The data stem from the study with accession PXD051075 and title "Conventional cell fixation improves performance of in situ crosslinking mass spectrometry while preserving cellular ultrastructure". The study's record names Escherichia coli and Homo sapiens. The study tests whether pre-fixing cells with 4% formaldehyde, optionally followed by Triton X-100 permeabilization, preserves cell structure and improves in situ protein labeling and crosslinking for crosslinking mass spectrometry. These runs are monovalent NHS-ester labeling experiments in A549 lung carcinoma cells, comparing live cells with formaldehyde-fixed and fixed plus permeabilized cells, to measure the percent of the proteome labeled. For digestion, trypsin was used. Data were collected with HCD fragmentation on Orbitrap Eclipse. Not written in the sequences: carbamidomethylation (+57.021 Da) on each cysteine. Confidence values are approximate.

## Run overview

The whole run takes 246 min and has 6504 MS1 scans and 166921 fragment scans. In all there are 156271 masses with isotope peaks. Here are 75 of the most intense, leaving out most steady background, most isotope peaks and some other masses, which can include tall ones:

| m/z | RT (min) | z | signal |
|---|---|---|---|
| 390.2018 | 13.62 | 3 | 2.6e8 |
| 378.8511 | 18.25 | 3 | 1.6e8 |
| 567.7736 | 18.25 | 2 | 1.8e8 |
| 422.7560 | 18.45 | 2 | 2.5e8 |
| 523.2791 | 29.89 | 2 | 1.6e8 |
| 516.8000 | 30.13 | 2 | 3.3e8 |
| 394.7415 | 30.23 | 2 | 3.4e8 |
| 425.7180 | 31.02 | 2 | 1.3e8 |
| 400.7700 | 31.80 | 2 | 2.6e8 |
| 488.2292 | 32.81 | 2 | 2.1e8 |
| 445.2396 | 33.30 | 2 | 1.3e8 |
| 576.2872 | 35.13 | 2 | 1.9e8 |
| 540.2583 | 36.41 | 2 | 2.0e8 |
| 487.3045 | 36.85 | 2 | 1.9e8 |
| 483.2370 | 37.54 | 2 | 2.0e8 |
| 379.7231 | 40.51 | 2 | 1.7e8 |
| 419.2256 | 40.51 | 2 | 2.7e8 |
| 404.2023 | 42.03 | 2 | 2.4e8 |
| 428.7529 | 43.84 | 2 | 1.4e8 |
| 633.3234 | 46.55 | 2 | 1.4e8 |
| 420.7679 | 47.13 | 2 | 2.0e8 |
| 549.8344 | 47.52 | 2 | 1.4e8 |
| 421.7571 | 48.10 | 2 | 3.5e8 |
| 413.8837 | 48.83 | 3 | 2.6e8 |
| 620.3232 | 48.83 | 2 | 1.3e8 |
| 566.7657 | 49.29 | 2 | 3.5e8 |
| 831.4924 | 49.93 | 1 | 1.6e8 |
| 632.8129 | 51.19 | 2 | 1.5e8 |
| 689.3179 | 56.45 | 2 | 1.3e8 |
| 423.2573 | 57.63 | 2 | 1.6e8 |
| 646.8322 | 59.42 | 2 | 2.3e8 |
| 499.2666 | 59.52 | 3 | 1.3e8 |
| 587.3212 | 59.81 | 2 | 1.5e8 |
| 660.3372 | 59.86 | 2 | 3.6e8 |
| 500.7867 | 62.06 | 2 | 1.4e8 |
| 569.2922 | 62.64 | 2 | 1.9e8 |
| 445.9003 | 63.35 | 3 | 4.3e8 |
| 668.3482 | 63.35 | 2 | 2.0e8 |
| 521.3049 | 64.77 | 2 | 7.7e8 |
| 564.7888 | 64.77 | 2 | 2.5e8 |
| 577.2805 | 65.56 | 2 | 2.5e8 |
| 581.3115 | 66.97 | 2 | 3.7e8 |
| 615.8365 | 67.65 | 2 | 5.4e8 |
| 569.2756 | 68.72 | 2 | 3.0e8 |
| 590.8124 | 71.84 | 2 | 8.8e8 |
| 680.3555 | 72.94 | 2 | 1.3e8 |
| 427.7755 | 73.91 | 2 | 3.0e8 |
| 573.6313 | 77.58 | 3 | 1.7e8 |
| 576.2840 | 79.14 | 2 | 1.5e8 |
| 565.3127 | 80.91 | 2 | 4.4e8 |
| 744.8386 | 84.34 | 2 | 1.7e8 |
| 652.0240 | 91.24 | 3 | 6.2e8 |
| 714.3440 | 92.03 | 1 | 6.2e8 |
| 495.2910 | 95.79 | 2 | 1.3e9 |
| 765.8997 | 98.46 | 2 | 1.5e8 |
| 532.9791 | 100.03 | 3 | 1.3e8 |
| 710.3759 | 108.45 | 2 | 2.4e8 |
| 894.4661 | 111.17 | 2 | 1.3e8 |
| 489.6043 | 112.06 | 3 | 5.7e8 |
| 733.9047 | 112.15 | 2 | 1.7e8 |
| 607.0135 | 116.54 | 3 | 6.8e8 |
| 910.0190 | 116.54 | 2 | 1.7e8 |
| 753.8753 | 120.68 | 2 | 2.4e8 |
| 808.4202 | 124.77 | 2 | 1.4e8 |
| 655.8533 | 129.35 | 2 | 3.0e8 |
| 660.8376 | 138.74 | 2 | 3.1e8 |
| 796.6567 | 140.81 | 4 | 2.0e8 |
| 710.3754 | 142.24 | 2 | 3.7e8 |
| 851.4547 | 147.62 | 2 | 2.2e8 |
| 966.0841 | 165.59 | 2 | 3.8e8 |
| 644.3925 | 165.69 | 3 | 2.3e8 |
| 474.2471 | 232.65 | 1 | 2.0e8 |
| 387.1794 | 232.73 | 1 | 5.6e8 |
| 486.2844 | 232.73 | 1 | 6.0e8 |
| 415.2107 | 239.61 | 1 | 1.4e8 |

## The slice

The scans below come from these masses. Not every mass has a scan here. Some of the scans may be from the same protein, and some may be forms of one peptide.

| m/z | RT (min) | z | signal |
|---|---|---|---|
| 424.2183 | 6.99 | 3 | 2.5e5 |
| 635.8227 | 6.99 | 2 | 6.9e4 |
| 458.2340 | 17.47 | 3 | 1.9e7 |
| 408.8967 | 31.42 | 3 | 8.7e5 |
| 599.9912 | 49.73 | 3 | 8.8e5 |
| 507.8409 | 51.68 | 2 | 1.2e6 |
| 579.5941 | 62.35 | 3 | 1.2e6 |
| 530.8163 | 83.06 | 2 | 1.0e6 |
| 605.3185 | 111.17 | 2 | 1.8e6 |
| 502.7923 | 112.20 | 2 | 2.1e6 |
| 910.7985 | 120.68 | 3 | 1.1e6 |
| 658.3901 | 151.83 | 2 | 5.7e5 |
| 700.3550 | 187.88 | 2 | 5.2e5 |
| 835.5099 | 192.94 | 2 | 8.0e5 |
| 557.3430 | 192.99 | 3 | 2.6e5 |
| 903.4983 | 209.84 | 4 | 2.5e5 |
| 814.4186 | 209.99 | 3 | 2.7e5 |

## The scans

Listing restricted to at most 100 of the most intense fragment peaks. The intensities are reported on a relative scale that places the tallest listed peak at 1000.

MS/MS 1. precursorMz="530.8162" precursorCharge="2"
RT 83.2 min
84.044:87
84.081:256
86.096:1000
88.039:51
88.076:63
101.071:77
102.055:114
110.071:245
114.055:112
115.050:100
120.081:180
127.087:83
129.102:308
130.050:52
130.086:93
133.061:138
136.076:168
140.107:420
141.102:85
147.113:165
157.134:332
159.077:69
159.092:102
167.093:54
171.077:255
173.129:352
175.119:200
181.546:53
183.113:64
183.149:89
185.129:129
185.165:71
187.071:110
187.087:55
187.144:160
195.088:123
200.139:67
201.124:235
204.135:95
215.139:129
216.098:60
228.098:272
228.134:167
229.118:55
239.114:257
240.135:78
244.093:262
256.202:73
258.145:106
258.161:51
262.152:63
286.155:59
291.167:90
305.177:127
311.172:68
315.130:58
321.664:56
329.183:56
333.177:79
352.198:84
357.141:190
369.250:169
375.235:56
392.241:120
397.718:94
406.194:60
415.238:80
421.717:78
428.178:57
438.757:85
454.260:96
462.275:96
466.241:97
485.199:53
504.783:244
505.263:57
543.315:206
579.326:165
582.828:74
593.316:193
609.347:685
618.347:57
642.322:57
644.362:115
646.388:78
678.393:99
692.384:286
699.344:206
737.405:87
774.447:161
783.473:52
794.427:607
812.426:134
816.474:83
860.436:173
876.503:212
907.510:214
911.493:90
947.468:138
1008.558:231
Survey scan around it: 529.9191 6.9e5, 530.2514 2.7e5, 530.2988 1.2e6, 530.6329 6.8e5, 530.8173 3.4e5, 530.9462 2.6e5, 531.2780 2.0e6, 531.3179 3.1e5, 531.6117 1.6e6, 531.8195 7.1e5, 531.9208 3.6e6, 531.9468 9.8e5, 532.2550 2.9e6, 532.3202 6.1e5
Interpreted peaks:
147.113 y1 +K
462.275 y3 +K[Propionyl]M
593.316 y4 +M
692.384 y5 +V
876.503 y6 +K[Propionyl]
438.757 y6^2
185.129 b2 +AL
369.250 b3 +K[Propionyl]
783.473 b6 +VMK[Propionyl]
392.241 b6^2
129.102 y1-H2O
130.086 y1-NH3
157.134 a2
84.081 Imm-K-NH3
86.096 Imm-L/I
Putative peptide: ALK[Propionyl]VMK[Propionyl]MK
Probability: 75%
From: Translocation protein SEC62 (SEC62, Q99442), if the peptide is right

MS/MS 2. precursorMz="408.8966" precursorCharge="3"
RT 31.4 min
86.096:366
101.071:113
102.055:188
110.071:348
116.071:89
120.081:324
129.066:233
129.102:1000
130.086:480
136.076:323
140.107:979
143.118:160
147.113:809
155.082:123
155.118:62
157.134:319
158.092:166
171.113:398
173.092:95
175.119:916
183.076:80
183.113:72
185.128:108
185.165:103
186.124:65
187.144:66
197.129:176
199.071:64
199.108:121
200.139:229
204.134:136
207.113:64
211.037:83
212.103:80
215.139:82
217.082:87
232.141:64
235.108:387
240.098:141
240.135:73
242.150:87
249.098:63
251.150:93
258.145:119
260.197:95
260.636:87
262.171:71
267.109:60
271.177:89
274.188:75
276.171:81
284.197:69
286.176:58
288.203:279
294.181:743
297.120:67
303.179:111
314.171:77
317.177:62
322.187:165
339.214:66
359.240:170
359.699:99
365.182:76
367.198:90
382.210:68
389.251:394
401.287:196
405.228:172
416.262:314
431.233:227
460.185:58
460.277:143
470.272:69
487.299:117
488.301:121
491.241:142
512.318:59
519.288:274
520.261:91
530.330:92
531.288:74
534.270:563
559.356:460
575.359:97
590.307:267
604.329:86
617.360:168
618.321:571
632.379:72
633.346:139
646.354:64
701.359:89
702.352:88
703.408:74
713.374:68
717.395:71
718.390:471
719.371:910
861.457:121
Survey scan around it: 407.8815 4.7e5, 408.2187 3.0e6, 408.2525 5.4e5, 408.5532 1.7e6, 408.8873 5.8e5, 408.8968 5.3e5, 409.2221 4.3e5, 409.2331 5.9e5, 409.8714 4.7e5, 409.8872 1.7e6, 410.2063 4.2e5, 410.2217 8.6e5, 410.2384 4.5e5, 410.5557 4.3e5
Interpreted peaks:
147.113 y1 +K
460.277 y3 +K[Propionyl]E
719.371 y5 +QM
185.128 b2 +AL
322.187 b3 +H
129.102 y1-H2O
130.086 y1-NH3
258.145 y2-H2O
701.359 y5-H2O
702.352 y5-NH3
488.301 b4-H2O
157.134 a2
86.096 Imm-L/I
101.071 Imm-Q
102.055 Imm-E
110.071 Imm-H
Putative peptide: ALHK[Propionyl]QMK[Propionyl]EK
Probability: 90%
From: Cullin-associated NEDD8-dissociated protein 1 (CAND1, Q86VP6)

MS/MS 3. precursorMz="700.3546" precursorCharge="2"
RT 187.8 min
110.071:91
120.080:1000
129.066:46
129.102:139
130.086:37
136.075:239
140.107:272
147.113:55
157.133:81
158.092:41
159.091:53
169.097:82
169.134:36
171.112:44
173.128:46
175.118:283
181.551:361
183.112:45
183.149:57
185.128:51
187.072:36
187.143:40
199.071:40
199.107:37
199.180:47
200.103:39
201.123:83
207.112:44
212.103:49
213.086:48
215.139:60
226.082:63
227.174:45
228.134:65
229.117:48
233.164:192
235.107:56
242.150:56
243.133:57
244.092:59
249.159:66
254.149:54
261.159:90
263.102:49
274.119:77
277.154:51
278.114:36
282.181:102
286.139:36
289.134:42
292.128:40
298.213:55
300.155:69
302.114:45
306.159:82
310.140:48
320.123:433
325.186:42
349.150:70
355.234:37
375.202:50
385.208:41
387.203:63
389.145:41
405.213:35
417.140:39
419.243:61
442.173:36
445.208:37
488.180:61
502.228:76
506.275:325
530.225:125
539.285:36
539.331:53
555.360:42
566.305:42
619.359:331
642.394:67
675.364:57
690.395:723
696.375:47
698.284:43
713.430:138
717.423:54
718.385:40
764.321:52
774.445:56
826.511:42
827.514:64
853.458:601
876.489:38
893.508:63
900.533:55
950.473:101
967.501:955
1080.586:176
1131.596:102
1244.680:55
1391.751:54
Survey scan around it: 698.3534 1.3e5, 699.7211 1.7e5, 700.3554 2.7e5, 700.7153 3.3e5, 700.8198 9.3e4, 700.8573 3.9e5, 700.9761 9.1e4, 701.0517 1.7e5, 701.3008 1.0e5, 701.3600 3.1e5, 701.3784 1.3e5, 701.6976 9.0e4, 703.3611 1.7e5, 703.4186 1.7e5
Interpreted peaks:
175.118 y1 +R
306.159 y2 +M
419.243 y3 +L
506.275 y4 +S
619.359 y5 +L
690.395 y6 +A
853.458 y7 +Y
967.501 y8 +N
1080.586 y9 +L
320.123 b3 +GDF
158.092 y1-NH3
289.134 y2-NH3
950.473 y8-NH3
302.114 b3-H2O
530.225 b5-NH3
764.321 b7-NH3
292.128 a3
157.133 internal-AL-CO
173.128 internal-LS-CO
183.112 internal-LS-H2O
185.128 internal-AL
201.123 internal-LS
207.112 internal-YA-CO
228.134 internal-LN
233.164 internal-FL-CO
235.107 internal-YA
261.159 internal-FL
263.102 internal-DF
278.114 internal-NY
349.150 internal-NYA
375.202 internal-FLN
120.080 Imm-F
136.075 Imm-Y
Putative peptide: GDFLNYALSLMR
Probability: 99%
From: E3 ubiquitin-protein ligase UBR5 (UBR5, O95071)
Looks chimeric with: ENAPAIIFIDEIDAIATKR, 3+, precursor 700.72. Ions: b2 244.092, y7 774.445, y10 1131.596, y11 1244.680, y12 1391.751

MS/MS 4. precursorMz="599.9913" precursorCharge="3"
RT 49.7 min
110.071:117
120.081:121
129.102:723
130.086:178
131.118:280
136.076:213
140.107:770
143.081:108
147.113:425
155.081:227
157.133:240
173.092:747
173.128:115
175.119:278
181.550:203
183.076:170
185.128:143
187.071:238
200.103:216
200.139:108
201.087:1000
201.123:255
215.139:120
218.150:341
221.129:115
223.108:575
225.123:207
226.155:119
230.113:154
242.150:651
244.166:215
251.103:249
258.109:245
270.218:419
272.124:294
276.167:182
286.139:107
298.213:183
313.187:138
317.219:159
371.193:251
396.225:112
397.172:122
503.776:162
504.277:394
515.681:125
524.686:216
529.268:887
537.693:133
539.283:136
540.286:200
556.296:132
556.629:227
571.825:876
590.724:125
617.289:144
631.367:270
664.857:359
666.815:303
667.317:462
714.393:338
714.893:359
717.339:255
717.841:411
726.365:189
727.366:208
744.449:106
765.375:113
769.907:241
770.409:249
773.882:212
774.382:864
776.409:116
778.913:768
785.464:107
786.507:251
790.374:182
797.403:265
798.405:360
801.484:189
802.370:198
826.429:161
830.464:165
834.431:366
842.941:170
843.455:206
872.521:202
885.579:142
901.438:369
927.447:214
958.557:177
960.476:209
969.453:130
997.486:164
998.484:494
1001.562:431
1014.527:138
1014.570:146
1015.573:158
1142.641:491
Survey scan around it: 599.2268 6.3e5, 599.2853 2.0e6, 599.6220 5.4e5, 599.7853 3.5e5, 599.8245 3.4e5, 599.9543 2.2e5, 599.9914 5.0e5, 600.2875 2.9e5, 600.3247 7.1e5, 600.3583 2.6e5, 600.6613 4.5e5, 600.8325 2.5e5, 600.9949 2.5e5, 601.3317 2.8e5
Interpreted peaks:
147.113 y1 +K
218.150 y2 +A
317.219 y3 +V
830.464 y7
958.557 y8 +K
1142.641 y10 +PS
571.825 y10^2
664.857 y12^2 +GE
714.393 y13^2 +V
778.913 y14^2 +E
842.941 y15^2 +Q
242.150 b2 +IQ
371.193 b3 +E
826.429 b15^2
129.102 y1-H2O
130.086 y1-NH3
200.139 y2-H2O
201.123 y2-NH3
769.907 y14-H2O^2
834.431 y15-NH3^2
225.123 b2-NH3
286.139 internal-EVG
313.187 internal-PSK
714.893 y13^2 iso1
770.409 y14-H2O^2 iso1
Putative peptide: IQEVGEPSKEEK[Propionyl]AVAK
Probability: 75%
From: Translocation protein SEC62 (SEC62, Q99442), if the peptide is right

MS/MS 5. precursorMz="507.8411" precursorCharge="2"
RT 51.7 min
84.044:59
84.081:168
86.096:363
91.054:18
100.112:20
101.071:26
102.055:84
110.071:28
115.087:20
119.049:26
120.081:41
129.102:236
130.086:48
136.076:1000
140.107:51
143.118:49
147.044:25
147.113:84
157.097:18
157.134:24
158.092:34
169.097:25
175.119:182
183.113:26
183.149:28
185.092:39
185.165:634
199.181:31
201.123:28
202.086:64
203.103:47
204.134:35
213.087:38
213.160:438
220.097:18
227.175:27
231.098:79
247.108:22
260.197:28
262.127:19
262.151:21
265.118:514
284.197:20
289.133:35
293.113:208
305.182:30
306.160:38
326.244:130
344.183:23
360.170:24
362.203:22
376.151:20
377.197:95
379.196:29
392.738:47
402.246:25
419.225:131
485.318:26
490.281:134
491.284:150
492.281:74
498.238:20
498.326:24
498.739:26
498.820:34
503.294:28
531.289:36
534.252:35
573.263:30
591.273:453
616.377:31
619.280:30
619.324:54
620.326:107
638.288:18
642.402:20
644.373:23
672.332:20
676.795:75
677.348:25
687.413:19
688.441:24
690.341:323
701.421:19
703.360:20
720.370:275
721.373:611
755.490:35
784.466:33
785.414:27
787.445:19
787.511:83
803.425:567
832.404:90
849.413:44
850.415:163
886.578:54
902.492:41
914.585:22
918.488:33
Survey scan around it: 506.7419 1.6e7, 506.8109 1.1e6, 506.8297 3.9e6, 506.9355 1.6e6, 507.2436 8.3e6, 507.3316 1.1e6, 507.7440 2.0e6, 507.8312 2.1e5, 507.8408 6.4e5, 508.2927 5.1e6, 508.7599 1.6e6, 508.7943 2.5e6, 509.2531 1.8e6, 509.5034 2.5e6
Interpreted peaks:
147.113 y1 +K
260.197 y2 +L
688.441 y5 +K[Propionyl]MI
787.511 y6 +V
886.578 y7 +V
642.402 b5
755.490 b6 +I
129.102 y1-H2O
130.086 y1-NH3
84.081 Imm-K-NH3
86.096 Imm-L/I
Putative peptide: KVVK[Propionyl]MILK
Probability: 40%
From: Cullin-associated NEDD8-dissociated protein 1 (CAND1, Q86VP6), if the peptide is right

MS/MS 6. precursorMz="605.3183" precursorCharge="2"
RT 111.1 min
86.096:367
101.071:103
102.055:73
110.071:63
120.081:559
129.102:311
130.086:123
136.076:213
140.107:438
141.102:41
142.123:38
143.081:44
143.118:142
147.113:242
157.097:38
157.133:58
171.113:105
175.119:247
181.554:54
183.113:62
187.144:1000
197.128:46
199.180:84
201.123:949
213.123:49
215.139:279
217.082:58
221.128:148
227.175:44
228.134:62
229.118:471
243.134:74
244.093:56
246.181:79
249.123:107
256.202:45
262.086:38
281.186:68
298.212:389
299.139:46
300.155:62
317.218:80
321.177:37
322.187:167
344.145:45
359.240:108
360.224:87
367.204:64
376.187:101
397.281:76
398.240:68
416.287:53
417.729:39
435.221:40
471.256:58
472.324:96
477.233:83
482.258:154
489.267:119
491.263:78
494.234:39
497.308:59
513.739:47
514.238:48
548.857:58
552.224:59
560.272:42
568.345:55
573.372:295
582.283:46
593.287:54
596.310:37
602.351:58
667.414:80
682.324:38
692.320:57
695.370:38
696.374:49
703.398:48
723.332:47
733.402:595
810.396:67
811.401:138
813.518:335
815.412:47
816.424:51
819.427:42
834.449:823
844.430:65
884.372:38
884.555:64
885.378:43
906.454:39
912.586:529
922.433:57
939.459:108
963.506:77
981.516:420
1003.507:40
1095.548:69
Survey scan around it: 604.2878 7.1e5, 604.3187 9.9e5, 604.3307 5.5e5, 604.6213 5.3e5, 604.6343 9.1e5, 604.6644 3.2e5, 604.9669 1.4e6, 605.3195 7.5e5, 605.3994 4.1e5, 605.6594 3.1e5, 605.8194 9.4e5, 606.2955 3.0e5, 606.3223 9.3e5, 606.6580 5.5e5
Interpreted peaks:
175.119 y1 +R
359.240 y2 +K[Propionyl]
472.324 y3 +I
573.372 y4 +T
733.402 y5 +C
367.204 y5^2
834.449 y6 +T
417.729 y6^2
981.516 y7 +F
491.263 y7^2
229.118 b2 +DL
376.187 b3 +F
477.233 b4 +T
963.506 y7-H2O
482.258 y7-H2O^2
201.123 a2
596.310 p-H2O^2
187.144 internal-TI-CO
197.128 internal-TI-H2O
215.139 internal-TI
221.128 internal-FT-CO
249.123 internal-FT
262.086 internal-TC
298.212 internal-IK[Propionyl]
86.096 Imm-L/I
120.081 Imm-F
Putative peptide: DLFTCTIK[Propionyl]R
Probability: 90%
From: Cullin-associated NEDD8-dissociated protein 1 (CAND1, Q86VP6)

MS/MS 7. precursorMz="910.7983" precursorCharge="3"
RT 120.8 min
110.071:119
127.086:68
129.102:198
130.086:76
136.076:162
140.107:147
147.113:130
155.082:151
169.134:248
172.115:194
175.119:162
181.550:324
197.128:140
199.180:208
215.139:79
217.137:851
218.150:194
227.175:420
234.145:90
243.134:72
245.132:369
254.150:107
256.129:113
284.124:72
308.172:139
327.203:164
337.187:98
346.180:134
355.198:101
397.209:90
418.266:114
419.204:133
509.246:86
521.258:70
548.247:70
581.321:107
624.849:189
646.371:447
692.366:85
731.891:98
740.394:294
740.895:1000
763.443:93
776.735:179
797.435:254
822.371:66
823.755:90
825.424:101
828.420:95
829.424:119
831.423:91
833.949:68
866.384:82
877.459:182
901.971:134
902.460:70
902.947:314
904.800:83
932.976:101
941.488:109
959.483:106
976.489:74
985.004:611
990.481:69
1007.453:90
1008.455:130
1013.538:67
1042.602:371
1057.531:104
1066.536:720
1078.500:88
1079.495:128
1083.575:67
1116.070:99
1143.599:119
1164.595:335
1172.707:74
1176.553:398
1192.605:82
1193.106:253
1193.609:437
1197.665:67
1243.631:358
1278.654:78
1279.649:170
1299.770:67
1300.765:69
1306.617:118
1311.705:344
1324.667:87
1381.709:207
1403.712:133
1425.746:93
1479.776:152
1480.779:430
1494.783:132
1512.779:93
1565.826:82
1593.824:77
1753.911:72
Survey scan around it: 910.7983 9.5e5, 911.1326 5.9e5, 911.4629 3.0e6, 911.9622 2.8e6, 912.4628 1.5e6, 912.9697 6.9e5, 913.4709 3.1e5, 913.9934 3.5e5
Interpreted peaks:
147.113 y1 +K
218.150 y2 +A
418.266 y4 +SI
831.423 y7 +SYY
959.483 y8 +Q
1143.599 y9 +K[Propionyl]
1381.709 y11 +TH
1494.783 y12 +L
1565.826 y13 +A
833.949 y14^2 +T
1753.911 y15 +S
877.459 y15^2
941.488 y16^2 +Q
985.004 y17^2 +S
1066.536 y18^2 +Y
1116.070 y19^2 +V
1164.595 y20^2 +P
1193.106 y21^2 +G
1243.631 y22^2 +T
829.424 y22^3
245.132 b2 +ML
346.180 b3 +T
129.102 y1-H2O
130.086 y1-NH3
825.424 y14-NH3^2
932.976 y16-NH3^2
976.489 y17-NH3^2
1057.531 y18-H2O^2
217.137 a2
904.800 p-H2O^3
254.150 internal-GPV
256.129 internal-TGP
355.198 internal-TGPV
110.071 Imm-H
136.076 Imm-Y
1193.609 y21^2 iso1
Putative peptide: MLTGPVYSQSTALTHK[Propionyl]QSYYSIAK
Probability: 90%
From: Cullin-associated NEDD8-dissociated protein 1 (CAND1, Q86VP6)

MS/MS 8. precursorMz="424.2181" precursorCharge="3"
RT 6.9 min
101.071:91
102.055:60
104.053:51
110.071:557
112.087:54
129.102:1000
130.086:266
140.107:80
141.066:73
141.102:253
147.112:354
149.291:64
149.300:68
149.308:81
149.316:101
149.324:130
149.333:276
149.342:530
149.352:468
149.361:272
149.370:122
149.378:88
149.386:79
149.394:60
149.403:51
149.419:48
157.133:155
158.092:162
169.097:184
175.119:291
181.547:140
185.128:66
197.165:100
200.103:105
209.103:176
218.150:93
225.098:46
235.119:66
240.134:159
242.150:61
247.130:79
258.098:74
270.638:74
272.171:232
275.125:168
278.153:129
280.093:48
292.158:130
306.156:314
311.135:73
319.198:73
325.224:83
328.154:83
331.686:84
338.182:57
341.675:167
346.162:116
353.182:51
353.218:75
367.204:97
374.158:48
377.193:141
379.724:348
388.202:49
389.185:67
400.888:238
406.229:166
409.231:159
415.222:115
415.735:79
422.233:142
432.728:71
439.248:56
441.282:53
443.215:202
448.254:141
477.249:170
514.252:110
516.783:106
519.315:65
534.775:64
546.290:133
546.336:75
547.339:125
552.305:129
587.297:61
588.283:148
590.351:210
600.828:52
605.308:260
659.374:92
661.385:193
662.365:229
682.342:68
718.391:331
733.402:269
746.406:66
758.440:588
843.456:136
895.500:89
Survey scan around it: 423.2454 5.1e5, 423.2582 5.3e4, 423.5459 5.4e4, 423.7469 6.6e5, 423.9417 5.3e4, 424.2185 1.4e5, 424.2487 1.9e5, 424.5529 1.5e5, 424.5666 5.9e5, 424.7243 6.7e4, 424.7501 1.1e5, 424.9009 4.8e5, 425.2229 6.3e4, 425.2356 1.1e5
Interpreted peaks:
175.119 y1 +R
272.171 y2 +P
409.231 y3 +H
546.290 y4 +H
659.374 y5 +L
746.406 y6 +S
843.456 y7 +P
422.233 y7^2
534.775 y9-NH3^2
158.092 a2
101.071 Imm-Q
110.071 Imm-H
112.087 Imm-R-NH3
Putative peptide: NAQNPSLHHPR
Probability: 90%
From: E3 ubiquitin-protein ligase UBR5 (UBR5, O95071)
Looks chimeric with: APAHHPAAISTAK, 3+, precursor 424.57. Ions: y1 147.112, b2 169.097, y2 218.150, b3 240.134, y3 319.198, b4 377.193, y4 406.229, b5 514.252, y5 519.315, y6 590.351, y7 661.385, b7 682.342, y8 758.440, y9 895.500

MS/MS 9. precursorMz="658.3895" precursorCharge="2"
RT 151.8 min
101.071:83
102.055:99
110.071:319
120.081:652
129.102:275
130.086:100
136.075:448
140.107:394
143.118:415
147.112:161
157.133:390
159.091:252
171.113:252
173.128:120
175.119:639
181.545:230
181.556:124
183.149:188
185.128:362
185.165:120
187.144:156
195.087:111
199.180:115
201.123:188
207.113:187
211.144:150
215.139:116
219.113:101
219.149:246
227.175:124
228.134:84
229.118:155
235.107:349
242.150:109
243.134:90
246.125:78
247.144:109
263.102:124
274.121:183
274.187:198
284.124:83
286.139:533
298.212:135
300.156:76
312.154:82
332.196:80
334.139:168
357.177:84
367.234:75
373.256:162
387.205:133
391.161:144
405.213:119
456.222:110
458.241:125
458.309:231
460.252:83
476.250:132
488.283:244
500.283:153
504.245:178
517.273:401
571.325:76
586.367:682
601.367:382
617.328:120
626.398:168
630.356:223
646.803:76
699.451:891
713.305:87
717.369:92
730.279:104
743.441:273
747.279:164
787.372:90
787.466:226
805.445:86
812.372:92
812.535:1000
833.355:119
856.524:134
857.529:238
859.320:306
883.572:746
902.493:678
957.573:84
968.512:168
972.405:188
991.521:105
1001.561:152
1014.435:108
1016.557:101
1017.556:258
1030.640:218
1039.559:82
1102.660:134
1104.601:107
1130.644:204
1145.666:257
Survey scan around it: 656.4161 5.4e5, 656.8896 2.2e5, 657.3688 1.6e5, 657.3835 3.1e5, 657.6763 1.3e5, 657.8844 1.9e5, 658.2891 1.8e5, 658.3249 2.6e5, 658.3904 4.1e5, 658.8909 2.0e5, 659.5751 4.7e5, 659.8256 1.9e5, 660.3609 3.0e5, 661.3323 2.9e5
Interpreted peaks:
175.119 y1 +R
274.187 y2 +V
458.309 y3 +K[Propionyl]
586.367 y4 +Q
699.451 y5 +L
812.535 y6 +L
883.572 y7 +A
1030.640 y8 +F
1145.666 y9 +D
171.113 b2 +GL
286.139 b3 +D
504.245 b5 +FA
617.328 b6 +L
143.118 a2
476.250 a5
298.212 internal-ALL
332.196 internal-FAL
334.139 internal-DFA
101.071 Imm-Q
120.081 Imm-F
Putative peptide: GLDFALLQK[Propionyl]VR
Probability: 90%
From: Protein Red (IK, Q13123)

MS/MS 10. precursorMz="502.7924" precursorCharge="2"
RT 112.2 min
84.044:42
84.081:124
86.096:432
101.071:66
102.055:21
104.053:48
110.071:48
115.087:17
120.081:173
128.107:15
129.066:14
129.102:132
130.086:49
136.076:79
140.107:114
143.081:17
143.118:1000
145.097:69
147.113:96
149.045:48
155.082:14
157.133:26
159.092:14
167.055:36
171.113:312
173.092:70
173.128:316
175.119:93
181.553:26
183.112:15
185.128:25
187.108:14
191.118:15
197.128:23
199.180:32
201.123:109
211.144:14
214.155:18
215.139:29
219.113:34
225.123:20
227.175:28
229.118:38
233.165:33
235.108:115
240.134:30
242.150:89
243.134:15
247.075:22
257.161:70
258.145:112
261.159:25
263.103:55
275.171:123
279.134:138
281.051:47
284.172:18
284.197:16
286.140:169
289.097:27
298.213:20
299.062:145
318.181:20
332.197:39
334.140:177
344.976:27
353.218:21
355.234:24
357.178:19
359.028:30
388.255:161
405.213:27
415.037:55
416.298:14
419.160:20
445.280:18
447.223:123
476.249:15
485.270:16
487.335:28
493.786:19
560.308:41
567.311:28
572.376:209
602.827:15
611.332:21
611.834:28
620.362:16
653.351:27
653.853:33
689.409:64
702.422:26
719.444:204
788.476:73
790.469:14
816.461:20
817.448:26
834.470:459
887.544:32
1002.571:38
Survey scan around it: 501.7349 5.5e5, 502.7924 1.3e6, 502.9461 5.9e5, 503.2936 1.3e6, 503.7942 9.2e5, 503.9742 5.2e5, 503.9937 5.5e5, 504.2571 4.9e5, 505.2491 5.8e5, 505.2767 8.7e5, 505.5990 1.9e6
Compared with scan 9, the neutral mass is about 311.19 Da lighter. Recurring here: that scan's b2 and b3. Moved by the same mass: that scan's y3 to 147.113 (y1 here), y4 to 275.171 (y2 here), y5 to 388.255 (y3 here), y7 to 572.376 (y5 here), y8 to 719.444 (y6 here).
Interpreted peaks:
147.113 y1 +K
275.171 y2 +Q
388.255 y3 +L
572.376 y5 +AL
719.444 y6 +F
834.470 y7 +D
171.113 b2 +GL
286.140 b3 +D
129.102 y1-H2O
130.086 y1-NH3
257.161 y2-H2O
702.422 y6-NH3
816.461 y7-H2O
817.448 y7-NH3
143.118 a2
258.145 a3
493.786 p-H2O^2
157.133 internal-AL-CO
185.128 internal-AL
191.118 internal-FA-CO
199.180 internal-LL-CO
201.123 internal-LD-CO
214.155 internal-LQ-CO
219.113 internal-FA
227.175 internal-LL
229.118 internal-LD
235.108 internal-DF-CO
242.150 internal-LQ
263.103 internal-DF
298.213 internal-ALL
332.197 internal-FAL
334.140 internal-DFA
355.234 internal-LLQ
445.280 internal-FALL
447.223 internal-LDFA
84.044 Imm-Q-NH3
84.081 Imm-K-NH3
86.096 Imm-L/I
101.071 Imm-Q
120.081 Imm-F
Putative peptide: GLDFALLQK
Probability: 99%
From: Protein Red (IK, Q13123)

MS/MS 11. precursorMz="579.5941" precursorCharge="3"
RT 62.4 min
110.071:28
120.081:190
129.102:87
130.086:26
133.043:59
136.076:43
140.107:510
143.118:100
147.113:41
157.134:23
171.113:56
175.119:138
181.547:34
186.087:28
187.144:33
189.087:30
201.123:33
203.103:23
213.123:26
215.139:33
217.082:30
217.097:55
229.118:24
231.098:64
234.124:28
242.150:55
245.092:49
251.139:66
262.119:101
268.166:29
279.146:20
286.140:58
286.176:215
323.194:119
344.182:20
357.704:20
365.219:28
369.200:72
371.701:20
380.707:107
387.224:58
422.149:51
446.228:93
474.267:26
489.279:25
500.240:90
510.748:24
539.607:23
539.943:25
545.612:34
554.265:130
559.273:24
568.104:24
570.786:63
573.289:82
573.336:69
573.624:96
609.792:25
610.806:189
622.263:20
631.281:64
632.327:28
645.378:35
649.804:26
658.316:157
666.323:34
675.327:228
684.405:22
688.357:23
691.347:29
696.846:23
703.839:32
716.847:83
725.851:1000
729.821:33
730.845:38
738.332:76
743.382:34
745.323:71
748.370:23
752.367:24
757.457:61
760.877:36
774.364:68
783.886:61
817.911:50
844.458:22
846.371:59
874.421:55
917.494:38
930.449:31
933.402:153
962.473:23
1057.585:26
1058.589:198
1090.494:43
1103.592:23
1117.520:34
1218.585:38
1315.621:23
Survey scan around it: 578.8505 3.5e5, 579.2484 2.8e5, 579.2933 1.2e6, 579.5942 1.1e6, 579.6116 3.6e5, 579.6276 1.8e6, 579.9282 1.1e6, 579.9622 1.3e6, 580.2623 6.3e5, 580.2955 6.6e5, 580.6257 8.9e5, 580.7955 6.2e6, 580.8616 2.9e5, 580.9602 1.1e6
Interpreted peaks:
175.119 y1 +R
369.200 y3 +GH
500.240 y4 +M
631.281 y5 +M
745.323 y6 +N
846.371 y7 +T
933.402 y8 +S
1117.520 y9 +K[Propionyl]
609.792 y10^2 +T
1315.621 y11 +P
658.316 y11^2
738.332 y12^2 +C
262.119 b2 +FN
422.149 b3 +C
649.804 y11-NH3^2
729.821 y12-NH3^2
245.092 b2-NH3
234.124 a2
110.071 Imm-H
120.081 Imm-F
133.043 Imm-C(cam)
Putative peptide: FNCPTK[Propionyl]STNMMGHR
Probability: 90%
From: Translocation protein SEC62 (SEC62, Q99442)

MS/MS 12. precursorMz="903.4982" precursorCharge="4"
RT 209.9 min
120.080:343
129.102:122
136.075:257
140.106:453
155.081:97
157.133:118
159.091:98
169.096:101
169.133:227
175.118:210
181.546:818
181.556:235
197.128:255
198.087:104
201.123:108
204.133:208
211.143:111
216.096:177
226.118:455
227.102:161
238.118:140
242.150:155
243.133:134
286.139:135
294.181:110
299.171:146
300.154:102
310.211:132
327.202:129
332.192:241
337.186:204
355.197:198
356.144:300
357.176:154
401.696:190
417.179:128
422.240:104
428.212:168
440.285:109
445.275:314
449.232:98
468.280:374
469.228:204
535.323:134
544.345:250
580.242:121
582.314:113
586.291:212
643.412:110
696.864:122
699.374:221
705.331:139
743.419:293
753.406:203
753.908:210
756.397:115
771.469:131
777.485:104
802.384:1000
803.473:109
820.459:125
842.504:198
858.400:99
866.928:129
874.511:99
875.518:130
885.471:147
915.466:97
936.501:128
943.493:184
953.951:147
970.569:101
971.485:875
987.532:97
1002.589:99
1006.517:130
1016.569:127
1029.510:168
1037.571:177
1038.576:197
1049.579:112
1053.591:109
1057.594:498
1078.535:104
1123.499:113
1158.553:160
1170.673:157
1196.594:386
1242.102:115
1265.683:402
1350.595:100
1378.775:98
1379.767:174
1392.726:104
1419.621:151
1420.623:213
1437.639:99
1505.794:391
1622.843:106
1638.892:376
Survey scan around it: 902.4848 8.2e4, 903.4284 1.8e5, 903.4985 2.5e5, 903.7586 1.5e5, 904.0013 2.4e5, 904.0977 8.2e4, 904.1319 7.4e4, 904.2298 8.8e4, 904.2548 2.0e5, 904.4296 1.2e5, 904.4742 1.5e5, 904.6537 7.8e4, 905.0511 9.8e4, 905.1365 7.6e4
Interpreted peaks:
204.133 y2 +GK
332.192 y3 +Q
445.275 y4 +L
544.345 y5 +V
643.412 y6 +V
771.469 y7 +Q
842.504 y8 +A
970.569 y9 +Q
1057.594 y10 +S
1170.673 y11 +I
1638.892 y15
1053.591 y20^2
586.291 b6
699.374 b7 +L
756.397 b8 +G
971.485 b10 +SQ
1196.594 b12 +PQ
1392.726 b14 +PV
696.864 b14^2
1505.794 b15 +I
753.406 b15^2
129.102 y1-H2O
943.493 a10
299.171 internal-AQV
310.211 internal-PVI
327.202 internal-QVV
355.197 internal-PASV
356.144 internal-PEE
422.240 internal-PQPV
440.285 internal-QVVL
468.280 internal-PASVI
469.228 internal-IPEE
535.323 internal-PQPVI
582.314 internal-PEELI
753.908 b15^2 iso1
Putative peptide: DRGSGLLGSQPQPVIPASVIPEELISQAQVVLQGK
Probability: 99%
From: E3 ubiquitin-protein ligase UBR5 (UBR5, O95071)

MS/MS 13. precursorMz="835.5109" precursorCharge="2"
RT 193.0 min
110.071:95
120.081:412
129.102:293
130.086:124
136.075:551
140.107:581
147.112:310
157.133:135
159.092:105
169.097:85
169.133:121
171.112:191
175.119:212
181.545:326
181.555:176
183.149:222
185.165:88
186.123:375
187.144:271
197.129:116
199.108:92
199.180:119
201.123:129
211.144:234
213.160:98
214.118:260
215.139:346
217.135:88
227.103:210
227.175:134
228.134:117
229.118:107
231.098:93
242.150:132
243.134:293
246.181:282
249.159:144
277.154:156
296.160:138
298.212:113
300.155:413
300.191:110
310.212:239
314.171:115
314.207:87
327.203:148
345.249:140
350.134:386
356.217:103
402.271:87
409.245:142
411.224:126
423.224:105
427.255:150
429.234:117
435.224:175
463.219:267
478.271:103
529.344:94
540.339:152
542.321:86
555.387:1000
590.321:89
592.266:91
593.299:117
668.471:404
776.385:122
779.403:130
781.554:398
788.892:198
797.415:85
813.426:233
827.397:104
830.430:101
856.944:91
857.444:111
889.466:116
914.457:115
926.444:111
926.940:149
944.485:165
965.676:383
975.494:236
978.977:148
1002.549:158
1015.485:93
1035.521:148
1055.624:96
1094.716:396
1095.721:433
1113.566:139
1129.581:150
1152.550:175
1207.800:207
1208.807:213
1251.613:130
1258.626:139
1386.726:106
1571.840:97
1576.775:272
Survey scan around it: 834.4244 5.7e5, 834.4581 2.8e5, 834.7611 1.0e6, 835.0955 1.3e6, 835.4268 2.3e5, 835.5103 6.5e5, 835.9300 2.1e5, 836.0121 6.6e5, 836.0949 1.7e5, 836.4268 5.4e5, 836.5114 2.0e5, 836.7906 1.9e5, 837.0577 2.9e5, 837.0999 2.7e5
Interpreted peaks:
147.112 y1 +K
246.181 y2 +V
345.249 y3 +V
555.387 y5 +PL
668.471 y6 +I
781.554 y7 +I
965.676 y8 +K[Propionyl]
1094.716 y9 +E
1207.800 y10 +L
171.112 b2 +IG
300.155 b3 +E
463.219 b4 +Y
889.466 b7 +LEK[Propionyl]
1002.549 b8 +I
129.102 y1-H2O
130.086 y1-NH3
435.224 a4
310.212 internal-PLV
350.134 internal-GEY
409.245 internal-LEK[Propionyl]-H2O
427.255 internal-LEK[Propionyl]
540.339 internal-LEK[Propionyl]I
590.321 internal-YLEK[Propionyl]
136.075 Imm-Y
1095.721 y9 iso1
1208.807 y10 iso1
Putative peptide: IGEYLEK[Propionyl]IIPLVVK
Probability: 90%
From: Cullin-associated NEDD8-dissociated protein 1 (CAND1, Q86VP6)

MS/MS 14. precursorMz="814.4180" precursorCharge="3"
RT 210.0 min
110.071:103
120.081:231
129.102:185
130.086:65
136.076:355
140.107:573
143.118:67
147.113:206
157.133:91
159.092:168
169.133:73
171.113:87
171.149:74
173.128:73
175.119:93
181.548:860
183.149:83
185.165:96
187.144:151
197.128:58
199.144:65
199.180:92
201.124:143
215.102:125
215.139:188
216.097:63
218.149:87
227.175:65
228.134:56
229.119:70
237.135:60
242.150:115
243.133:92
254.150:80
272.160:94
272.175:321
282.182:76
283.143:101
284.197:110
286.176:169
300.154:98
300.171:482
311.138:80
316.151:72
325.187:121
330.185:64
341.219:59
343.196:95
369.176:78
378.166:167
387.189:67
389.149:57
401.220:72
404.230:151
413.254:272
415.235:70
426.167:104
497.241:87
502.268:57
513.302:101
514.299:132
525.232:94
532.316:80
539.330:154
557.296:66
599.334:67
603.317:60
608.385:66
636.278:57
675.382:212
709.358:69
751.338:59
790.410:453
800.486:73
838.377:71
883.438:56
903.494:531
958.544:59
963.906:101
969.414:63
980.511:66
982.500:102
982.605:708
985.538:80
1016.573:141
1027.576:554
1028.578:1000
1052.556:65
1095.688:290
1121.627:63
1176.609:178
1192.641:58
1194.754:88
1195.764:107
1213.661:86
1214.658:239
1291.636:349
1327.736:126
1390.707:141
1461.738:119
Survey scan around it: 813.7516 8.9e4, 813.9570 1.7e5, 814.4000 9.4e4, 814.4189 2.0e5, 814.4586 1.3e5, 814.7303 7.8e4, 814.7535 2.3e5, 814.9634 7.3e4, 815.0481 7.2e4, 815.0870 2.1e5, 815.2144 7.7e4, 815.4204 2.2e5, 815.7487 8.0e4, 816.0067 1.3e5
Interpreted peaks:
147.113 y1 +K
218.149 y2 +A
404.230 y3 +W
675.382 y5 +SK[Propionyl]
790.410 y6 +D
903.494 y7 +L
1016.573 y8 +L
1176.609 y9 +C
1291.636 y10 +D
1390.707 y11 +V
1461.738 y12 +A
215.102 b2 +VD
378.166 b3 +Y
525.232 b4 +F
709.358 b6 +IA
980.511 b8 +SK[Propionyl]
129.102 y1-H2O
130.086 y1-NH3
201.124 y2-NH3
497.241 a4
254.150 internal-IAS-H2O
272.160 internal-IAS
316.151 internal-LDS
325.187 internal-ASK[Propionyl]-H2O
343.196 internal-ASK[Propionyl]
369.176 internal-DSK[Propionyl]-H2O
387.189 internal-DSK[Propionyl]
389.149 internal-DCL
426.167 internal-DYF
120.081 Imm-F
136.076 Imm-Y
159.092 Imm-W
Putative peptide: VDYFIASK[Propionyl]AVDCLLDSK[Propionyl]WAK
Probability: 90%
From: Translocation protein SEC62 (SEC62, Q99442)

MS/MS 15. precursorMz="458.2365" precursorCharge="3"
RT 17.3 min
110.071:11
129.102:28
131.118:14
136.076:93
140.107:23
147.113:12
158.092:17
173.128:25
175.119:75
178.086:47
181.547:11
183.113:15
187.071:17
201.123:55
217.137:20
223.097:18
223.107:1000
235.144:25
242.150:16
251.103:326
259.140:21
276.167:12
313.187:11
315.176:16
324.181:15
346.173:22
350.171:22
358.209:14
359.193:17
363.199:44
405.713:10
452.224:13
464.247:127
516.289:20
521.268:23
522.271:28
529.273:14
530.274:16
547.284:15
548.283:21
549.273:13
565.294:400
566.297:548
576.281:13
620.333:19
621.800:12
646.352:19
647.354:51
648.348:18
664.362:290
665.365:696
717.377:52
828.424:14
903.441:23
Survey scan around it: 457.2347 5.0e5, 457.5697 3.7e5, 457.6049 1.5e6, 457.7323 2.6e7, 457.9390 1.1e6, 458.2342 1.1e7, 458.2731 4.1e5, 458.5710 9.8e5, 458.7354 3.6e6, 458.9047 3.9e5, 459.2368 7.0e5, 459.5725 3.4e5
Interpreted peaks:
147.113 y1 +K
717.377 y6
359.193 y6^2
903.441 y8 +GE
452.224 y8^2
242.150 b2 +IQ
549.273 b10^2
129.102 y1-H2O
621.800 y11-NH3^2
Putative peptide: IQEVGEPSKEEK
Probability: 90%
From: Translocation protein SEC62 (SEC62, Q99442)
Looks chimeric with: SYVTTSTR, 2+, precursor 457.73. Ions: y1 175.119, b2 251.103, y2 276.167, b3 350.171, y3 363.199, y4 464.247, y5 565.294, y6 664.362

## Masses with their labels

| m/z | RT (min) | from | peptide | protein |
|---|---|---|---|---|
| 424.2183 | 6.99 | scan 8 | NAQNPSLHHPR | UBR5 |
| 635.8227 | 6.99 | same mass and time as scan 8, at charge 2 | NAQNPSLHHPR | UBR5 |
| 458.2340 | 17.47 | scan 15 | IQEVGEPSKEEK | SEC62 |
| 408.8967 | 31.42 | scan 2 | ALHK[Propionyl]QMK[Propionyl]EK | CAND1 |
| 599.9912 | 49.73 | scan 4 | IQEVGEPSKEEK[Propionyl]AVAK (uncertain) | SEC62, if the peptide is right |
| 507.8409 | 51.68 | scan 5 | KVVK[Propionyl]MILK (only a guess) | CAND1, if the peptide is right |
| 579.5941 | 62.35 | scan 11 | FNCPTK[Propionyl]STNMMGHR | SEC62 |
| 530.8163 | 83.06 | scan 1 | ALK[Propionyl]VMK[Propionyl]MK (uncertain) | SEC62, if the peptide is right |
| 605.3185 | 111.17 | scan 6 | DLFTCTIK[Propionyl]R | CAND1 |
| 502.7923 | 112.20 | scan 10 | GLDFALLQK | IK |
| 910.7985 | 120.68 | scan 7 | MLTGPVYSQSTALTHK[Propionyl]QSYYSIAK | CAND1 |
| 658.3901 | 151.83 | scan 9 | GLDFALLQK[Propionyl]VR | IK |
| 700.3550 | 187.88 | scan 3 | GDFLNYALSLMR | UBR5 |
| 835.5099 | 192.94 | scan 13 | IGEYLEK[Propionyl]IIPLVVK | CAND1 |
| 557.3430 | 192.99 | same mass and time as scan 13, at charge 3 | IGEYLEK[Propionyl]IIPLVVK | CAND1 |
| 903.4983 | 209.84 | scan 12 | DRGSGLLGSQPQPVIPASVIPEELISQAQVVLQGK | UBR5 |
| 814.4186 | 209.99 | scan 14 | VDYFIASK[Propionyl]AVDCLLDSK[Propionyl]WAK | SEC62 |

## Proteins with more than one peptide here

- Scans 2, 6, 7 and 13: 4 peptides of Cullin-associated NEDD8-dissociated protein 1 (CAND1, Q86VP6). These scans cover residues 249-262, 438-446, 567-575 and 778-801 of its 1230 residues. Scan 5 may belong here too.
- Scans 3, 8 and 12: 3 peptides of E3 ubiquitin-protein ligase UBR5 (UBR5, O95071). These scans cover residues 166-200, 403-413 and 1915-1926 of its 2799 residues.
- Scans 9 and 10: 2 peptides of Protein Red (IK, Q13123). These scans cover residues 165-175 of its 557 residues.
- Scans 11, 14 and 15: 3 peptides of Translocation protein SEC62 (SEC62, Q99442). These scans cover residues 11-22 and 30-63 of its 399 residues. Scans 1 and 4 may belong here too.